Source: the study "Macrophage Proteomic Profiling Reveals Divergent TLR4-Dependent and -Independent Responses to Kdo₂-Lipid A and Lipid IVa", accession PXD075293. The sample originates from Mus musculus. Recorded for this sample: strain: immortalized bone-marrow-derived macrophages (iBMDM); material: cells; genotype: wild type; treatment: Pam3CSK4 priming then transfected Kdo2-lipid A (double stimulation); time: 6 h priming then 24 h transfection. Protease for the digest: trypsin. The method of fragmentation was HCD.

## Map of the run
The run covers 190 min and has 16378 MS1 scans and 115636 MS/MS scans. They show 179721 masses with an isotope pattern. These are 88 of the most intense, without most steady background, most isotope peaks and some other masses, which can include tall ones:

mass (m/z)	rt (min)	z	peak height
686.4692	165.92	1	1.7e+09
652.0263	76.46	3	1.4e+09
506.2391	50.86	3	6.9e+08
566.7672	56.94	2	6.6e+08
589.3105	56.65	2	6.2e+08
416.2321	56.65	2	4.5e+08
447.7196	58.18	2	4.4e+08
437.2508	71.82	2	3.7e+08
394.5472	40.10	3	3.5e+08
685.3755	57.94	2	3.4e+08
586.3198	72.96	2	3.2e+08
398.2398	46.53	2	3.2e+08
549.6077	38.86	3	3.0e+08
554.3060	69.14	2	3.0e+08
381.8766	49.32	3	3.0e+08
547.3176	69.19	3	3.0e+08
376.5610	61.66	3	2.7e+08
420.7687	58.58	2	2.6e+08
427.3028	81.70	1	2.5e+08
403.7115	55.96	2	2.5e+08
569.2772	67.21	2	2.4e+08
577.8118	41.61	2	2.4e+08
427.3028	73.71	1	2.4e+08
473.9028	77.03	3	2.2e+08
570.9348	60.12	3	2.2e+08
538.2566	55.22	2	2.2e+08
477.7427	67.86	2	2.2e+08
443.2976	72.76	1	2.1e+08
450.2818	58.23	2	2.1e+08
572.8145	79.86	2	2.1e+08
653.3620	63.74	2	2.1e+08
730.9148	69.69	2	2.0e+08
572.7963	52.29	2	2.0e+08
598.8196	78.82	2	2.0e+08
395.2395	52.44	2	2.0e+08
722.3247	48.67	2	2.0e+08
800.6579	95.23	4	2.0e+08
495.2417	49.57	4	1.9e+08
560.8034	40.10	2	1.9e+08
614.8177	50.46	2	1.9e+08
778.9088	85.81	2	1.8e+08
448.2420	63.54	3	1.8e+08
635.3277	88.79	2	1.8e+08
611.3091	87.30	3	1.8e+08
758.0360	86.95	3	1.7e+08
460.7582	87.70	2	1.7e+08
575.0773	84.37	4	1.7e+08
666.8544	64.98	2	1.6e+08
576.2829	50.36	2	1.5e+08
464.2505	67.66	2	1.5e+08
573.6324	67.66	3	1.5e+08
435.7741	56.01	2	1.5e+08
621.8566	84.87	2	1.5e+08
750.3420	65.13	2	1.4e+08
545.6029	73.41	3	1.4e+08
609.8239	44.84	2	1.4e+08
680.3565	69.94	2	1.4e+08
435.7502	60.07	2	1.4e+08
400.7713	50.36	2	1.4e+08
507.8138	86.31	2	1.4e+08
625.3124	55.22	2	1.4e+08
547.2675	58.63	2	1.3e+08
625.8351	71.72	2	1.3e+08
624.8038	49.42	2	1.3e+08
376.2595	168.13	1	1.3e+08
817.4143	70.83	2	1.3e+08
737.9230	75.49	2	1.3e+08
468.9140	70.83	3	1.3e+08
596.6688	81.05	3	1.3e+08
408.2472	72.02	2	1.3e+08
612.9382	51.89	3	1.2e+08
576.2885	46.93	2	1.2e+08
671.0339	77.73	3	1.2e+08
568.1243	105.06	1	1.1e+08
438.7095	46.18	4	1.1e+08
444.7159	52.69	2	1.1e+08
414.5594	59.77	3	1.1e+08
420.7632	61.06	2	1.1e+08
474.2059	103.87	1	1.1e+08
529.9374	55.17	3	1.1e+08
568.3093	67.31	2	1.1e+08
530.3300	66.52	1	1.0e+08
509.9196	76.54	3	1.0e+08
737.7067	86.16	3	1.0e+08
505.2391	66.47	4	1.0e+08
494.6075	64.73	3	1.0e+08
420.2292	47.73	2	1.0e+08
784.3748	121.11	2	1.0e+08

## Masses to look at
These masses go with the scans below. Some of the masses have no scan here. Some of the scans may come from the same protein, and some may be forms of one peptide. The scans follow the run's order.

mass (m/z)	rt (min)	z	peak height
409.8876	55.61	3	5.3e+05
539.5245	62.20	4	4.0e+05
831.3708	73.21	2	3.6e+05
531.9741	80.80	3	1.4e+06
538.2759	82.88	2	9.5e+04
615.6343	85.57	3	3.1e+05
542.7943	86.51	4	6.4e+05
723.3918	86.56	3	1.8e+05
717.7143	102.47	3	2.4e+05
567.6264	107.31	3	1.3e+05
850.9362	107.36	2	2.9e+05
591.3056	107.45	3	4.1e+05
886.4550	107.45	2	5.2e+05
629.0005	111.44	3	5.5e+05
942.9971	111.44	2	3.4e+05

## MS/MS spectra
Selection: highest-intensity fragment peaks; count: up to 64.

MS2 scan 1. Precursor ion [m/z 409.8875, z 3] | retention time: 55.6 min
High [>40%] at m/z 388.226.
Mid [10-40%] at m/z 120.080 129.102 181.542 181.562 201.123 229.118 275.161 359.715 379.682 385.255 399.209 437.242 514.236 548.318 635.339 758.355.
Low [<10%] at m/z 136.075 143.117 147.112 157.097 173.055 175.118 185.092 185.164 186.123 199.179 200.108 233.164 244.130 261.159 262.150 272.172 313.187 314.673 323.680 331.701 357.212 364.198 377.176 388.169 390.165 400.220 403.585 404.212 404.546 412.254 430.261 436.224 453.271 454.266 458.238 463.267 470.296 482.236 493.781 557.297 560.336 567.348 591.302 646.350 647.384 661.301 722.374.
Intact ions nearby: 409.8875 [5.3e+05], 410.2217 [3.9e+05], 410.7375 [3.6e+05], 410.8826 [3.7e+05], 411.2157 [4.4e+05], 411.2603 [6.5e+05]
Sequences that fit:
1. KDILPFDHSR: 0.99
From: Tyrosine-protein phosphatase non-receptor type 12 (Ptpn12, P35831)
What each peak is: 120.08 (imm. F); 175.12 (y1); 200.11 (y3++); 244.13 (b2); 262.15 (y2); 357.21 (b3); 379.68 (y6++); 399.21 (y3); 404.21 (precursor-NH3+++); 404.55 (precursor-NH3+++ isotope); 436.22 (y7++); 453.27 (b4-NH3); 470.30 (b4); 514.24 (y4); 567.35 (b5); 661.30 (y5); 758.36 (y6)

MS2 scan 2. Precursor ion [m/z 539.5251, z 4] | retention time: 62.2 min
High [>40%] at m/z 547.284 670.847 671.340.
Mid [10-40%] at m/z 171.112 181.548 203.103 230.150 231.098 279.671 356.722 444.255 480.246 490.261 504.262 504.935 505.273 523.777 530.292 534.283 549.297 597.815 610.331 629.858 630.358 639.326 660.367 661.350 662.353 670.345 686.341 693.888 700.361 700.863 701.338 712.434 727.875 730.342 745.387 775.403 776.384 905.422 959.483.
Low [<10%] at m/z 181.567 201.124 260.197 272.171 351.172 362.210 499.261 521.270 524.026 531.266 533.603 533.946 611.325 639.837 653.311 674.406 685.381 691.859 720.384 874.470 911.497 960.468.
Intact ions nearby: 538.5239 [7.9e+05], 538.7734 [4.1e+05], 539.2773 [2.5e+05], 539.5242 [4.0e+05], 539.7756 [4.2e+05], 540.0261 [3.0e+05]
Sequences that fit:
1. RLSSPC[Carbamidomethyl]IM[Oxidation]VVNHDASSIPR: 0.90
From: RNA cytosine C(5)-methyltransferase NSUN2 (Nsun2, Q1HFZ0)
What each peak is: 272.17 (y2); 351.17 (b6++); 444.26 (b4); 597.82 (y11++); 630.36 (y6); 671.34 (y12++); 701.34 (b6); 727.88 (y13++); 745.39 (y7)

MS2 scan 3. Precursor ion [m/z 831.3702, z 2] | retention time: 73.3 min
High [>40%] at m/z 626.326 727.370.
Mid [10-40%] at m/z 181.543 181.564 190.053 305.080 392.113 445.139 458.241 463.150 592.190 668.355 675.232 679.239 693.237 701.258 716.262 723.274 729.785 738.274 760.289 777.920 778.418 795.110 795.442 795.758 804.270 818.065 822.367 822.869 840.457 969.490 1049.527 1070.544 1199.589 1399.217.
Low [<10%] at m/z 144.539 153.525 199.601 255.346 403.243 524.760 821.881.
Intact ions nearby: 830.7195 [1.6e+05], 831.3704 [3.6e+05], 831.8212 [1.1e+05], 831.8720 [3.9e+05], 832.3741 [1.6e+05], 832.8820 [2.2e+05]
Sequences that fit:
1. [Acetyl]-M[Oxidation]DSAETELTPAPEGR: 0.99
From: GEM-interacting protein (Gmip, Q6PGG2)
What each peak is: 190.05 (b1); 305.08 (b2); 392.11 (b3); 445.14 (b4-H2O); 458.24 (y4); 463.15 (b4); 592.19 (b5); 626.33 (y6); 675.23 (b6-H2O); 693.24 (b6); 727.37 (y7); 804.27 (b7-H2O); 822.37 (precursor-H2O++); 822.87 (precursor-H2O++ isotope); 840.46 (y8); 969.49 (y9); 1070.54 (y10); 1199.59 (y11)

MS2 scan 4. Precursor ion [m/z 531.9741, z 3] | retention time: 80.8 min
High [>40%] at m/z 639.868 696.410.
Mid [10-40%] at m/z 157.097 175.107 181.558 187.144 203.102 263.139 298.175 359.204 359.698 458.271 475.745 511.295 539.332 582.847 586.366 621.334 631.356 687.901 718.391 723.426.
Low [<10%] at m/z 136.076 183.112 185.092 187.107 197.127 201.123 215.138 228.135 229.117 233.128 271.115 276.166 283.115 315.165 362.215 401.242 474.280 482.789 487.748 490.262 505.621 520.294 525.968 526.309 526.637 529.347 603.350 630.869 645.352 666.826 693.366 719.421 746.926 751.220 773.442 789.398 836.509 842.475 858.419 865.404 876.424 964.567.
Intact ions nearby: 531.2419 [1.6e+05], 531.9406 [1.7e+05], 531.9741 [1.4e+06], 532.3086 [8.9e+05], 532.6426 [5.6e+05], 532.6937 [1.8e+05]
Sequences that fit:
1. TTLNSLQLHGLQLR: 0.99
From: RNA cytosine C(5)-methyltransferase NSUN2 (Nsun2, Q1HFZ0)
What each peak is: 175.11 (a2); 183.11 (internal-SL-H2O); 185.09 (b2-H2O); 187.14 (internal-TL-CO); 197.13 (internal-TL-H2O); 201.12 (internal-SL); 203.10 (b2); 215.14 (internal-TL); 228.14 (internal-LN); 298.18 (b3-H2O); 315.17 (internal-LNS); 362.22 (y6++); 474.28 (y8-NH3++); 482.79 (y8++); 525.97 (precursor-H2O+++); 529.35 (y4); 539.33 (y9++); 582.85 (y10++); 586.37 (y5); 630.87 (y11-H2O++); 631.36 (y11-NH3++); 639.87 (y11++); 645.35 (b12-NH3++); 687.90 (y12-NH3++); 696.41 (y12++); 723.43 (y6); 746.93 (y13++); 836.51 (y7); 964.57 (y8)

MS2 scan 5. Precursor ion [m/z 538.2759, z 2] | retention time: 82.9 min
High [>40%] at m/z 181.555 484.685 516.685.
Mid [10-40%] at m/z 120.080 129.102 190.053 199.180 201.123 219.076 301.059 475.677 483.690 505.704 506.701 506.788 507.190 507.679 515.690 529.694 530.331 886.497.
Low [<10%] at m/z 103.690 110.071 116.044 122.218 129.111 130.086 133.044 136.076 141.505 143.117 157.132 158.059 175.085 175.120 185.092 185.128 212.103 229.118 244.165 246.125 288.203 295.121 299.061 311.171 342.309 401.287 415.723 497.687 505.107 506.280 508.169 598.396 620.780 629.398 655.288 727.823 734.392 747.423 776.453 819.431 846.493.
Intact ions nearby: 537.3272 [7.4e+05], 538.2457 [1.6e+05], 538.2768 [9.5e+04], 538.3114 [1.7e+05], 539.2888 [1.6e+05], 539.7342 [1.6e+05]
Sequences that fit:
1. [Acetyl]-M[Oxidation]EQVEILR: 0.90
From: Tyrosine-protein phosphatase non-receptor type 12 (Ptpn12, P35831)
What each peak is: 175.12 (y1); 190.05 (b1); 288.20 (y2); 401.29 (y3); 506.28 (precursor-CH4SO++); 530.33 (y4); 629.40 (y5); 886.50 (y7)

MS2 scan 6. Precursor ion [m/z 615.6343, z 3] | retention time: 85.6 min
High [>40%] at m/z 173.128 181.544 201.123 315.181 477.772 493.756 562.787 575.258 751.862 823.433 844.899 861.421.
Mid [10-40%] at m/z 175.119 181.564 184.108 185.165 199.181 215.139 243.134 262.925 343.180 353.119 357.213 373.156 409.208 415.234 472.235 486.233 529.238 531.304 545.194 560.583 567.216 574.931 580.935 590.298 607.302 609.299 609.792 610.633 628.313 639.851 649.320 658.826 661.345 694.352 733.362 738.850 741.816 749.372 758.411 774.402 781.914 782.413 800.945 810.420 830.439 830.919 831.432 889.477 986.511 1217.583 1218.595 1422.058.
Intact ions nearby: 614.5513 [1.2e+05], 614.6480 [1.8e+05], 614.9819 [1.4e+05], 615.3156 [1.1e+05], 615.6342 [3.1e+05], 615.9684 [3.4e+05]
Sequences that fit:
1. [Carbamidomethyl]-VWDAVSGDELM[Oxidation]TLAHK: 0.35
From: Serine-threonine kinase receptor-associated protein (Strap, Q9Z1Z2), if the peptide is right
What each peak is: 315.18 (a2); 343.18 (b2); 415.23 (y7++); 529.24 (b4); 609.30 (y11++); 628.31 (b5); 658.83 (y12++); 694.35 (y13++); 751.86 (y14++); 844.90 (y15++); 1217.58 (y11); 1218.60 (y11 isotope)

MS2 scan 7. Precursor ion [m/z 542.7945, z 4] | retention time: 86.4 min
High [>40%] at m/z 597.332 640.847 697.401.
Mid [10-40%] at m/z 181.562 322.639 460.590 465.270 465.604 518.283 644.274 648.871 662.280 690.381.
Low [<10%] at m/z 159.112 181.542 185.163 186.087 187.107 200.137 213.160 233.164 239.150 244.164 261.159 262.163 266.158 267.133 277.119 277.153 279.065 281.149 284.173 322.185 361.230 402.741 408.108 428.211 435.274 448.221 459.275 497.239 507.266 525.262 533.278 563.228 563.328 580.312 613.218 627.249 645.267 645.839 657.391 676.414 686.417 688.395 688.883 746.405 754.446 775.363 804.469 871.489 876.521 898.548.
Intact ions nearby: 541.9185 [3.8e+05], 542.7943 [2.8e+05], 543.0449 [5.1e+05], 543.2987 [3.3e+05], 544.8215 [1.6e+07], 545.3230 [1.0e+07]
Sequences that fit:
1. QEAVSM[Oxidation]IPPLLLNVEPHHK: 0.90
From: RNA cytosine C(5)-methyltransferase NSUN2 (Nsun2, Q1HFZ0)
What each peak is: 284.17 (y2); 428.21 (b4); 465.27 (y12+++); 465.60 (y12+++ isotope); 497.24 (b5-H2O); 518.28 (y4); 644.27 (b6-H2O); 648.87 (y11++); 662.28 (b6); 688.40 (y12-H2O++); 688.88 (y12-NH3++); 697.40 (y12++); 746.41 (y6); 775.36 (b7)

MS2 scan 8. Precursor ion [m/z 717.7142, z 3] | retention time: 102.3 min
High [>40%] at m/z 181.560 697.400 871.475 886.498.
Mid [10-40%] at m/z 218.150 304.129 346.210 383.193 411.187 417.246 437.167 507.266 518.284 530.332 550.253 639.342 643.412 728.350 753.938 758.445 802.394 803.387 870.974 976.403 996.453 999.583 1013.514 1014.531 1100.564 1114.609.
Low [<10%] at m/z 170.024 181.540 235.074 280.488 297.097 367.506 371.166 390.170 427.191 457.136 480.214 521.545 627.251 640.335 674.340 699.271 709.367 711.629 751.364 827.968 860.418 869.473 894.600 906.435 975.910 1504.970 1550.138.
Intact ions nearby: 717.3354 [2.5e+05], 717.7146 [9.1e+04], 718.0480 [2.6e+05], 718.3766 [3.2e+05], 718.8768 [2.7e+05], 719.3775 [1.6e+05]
Compared with scan 7, this peptide measures about 17.03 Da lighter. Recurring here: that scan's y4 and y12++. Moved by the same mass: that scan's b4 to 411.19.
Sequences that fit:
1. [Gln->pyro-Glu]-QEAVSM[Oxidation]IPPLLLNVEPHHK: 0.60
From: RNA cytosine C(5)-methyltransferase NSUN2 (Nsun2, Q1HFZ0), if the peptide is right
What each peak is: 383.19 (a4); 411.19 (b4); 518.28 (y4); 697.40 (y12++); 753.94 (y13++); 870.97 (y15++); 871.48 (y15++ isotope); 1114.61 (b11-CH4SO)

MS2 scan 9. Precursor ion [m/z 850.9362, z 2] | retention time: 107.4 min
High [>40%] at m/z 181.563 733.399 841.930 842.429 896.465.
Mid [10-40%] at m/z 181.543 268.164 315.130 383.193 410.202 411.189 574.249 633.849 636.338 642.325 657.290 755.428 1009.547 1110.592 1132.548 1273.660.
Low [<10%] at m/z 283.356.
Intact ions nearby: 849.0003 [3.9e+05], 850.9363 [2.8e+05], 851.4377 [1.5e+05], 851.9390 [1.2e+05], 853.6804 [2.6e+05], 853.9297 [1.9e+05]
Sequences that fit:
1. QEGIYTLYPFINSR: 0.99
From: RNA cytosine C(5)-methyltransferase NSUN2 (Nsun2, Q1HFZ0)
What each peak is: 315.13 (b3); 410.20 (b4-H2O); 411.19 (b4-NH3); 574.25 (b5-NH3); 733.40 (y6); 841.93 (precursor-H2O++); 842.43 (precursor-NH3++); 896.47 (y7); 1009.55 (y8); 1110.59 (y9); 1273.66 (y10)

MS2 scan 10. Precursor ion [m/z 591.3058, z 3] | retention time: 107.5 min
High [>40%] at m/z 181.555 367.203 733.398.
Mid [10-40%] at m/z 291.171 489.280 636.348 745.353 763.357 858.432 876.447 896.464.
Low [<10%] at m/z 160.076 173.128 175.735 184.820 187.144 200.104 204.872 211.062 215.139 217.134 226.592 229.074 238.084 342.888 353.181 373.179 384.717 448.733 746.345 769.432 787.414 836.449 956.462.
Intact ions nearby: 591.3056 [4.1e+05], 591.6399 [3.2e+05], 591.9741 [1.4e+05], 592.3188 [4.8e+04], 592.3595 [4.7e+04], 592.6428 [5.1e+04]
Sequences that fit:
1. AQEGIYTLYPFINSR: 0.90
From: RNA cytosine C(5)-methyltransferase NSUN2 (Nsun2, Q1HFZ0)
What each peak is: 187.14 (internal-TL-CO); 200.10 (b2); 215.14 (internal-TL); 367.20 (y6++); 448.73 (y7++); 489.28 (y4); 636.35 (y5); 733.40 (y6); 745.35 (b7-H2O); 746.35 (b7-NH3); 763.36 (b7); 858.43 (b8-H2O); 876.45 (b8); 896.46 (y7)

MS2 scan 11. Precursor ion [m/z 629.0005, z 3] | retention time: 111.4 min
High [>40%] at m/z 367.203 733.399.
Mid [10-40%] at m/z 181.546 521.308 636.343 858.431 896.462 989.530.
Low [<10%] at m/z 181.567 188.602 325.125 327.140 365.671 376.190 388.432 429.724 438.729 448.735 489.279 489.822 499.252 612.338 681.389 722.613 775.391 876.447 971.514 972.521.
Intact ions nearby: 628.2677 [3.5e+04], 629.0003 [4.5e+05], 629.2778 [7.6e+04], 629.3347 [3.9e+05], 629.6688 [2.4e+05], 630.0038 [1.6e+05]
Against scan 10, the neutral mass is about 113.08 Da heavier. Recurring here: scan 10's y4, y5, y6, y6++, y7 and y7++. Shifted by that mass: that scan's b7 to 876.45 (b8 here), b8 to 989.53 (b9 here).
Sequences that fit:
1. LAQEGIYTLYPFINSR: 0.99
From: RNA cytosine C(5)-methyltransferase NSUN2 (Nsun2, Q1HFZ0)
What each peak is: 188.60 (y3++); 367.20 (y6++); 376.19 (y3); 448.74 (y7++); 489.28 (y4); 499.25 (b5); 612.34 (b6); 636.34 (y5); 733.40 (y6); 775.39 (b7); 858.43 (b8-H2O); 876.45 (b8); 896.46 (y7); 971.51 (b9-H2O); 972.52 (b9-H2O isotope); 989.53 (b9)

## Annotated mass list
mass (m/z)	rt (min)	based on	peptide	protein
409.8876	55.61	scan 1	KDILPFDHSR	Ptpn12
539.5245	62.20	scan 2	RLSSPC[Carbamidomethyl]IM[Oxidation]VVNHDASSIPR	Nsun2
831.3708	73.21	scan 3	[Acetyl]-M[Oxidation]DSAETELTPAPEGR	Gmip
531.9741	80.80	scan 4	TTLNSLQLHGLQLR	Nsun2
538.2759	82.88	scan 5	[Acetyl]-M[Oxidation]EQVEILR	Ptpn12
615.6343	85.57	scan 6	[Carbamidomethyl]-VWDAVSGDELM[Oxidation]TLAHK (only a guess)	Strap, if the peptide is right
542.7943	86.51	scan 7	QEAVSM[Oxidation]IPPLLLNVEPHHK	Nsun2
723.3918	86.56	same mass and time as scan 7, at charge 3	QEAVSM[Oxidation]IPPLLLNVEPHHK	Nsun2
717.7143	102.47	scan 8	[Gln->pyro-Glu]-QEAVSM[Oxidation]IPPLLLNVEPHHK (uncertain)	Nsun2, if the peptide is right
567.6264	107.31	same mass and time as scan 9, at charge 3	QEGIYTLYPFINSR	Nsun2
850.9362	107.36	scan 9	QEGIYTLYPFINSR	Nsun2
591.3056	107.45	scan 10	AQEGIYTLYPFINSR	Nsun2
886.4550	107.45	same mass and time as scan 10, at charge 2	AQEGIYTLYPFINSR	Nsun2
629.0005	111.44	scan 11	LAQEGIYTLYPFINSR	Nsun2
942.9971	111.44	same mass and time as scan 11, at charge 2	LAQEGIYTLYPFINSR	Nsun2

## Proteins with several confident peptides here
- Scans 1 and 5: 2 peptides of Tyrosine-protein phosphatase non-receptor type 12 (Ptpn12, P35831). These scans cover residues 1-8 and 65-74 of its 775 residues.
- Scans 2, 4, 7, 9, 10 and 11: 6 peptides of RNA cytosine C(5)-methyltransferase NSUN2 (Nsun2, Q1HFZ0). These scans cover residues 161-179, 230-248, 288-301 and 602-617 of its 757 residues. Scan 8 may belong here too.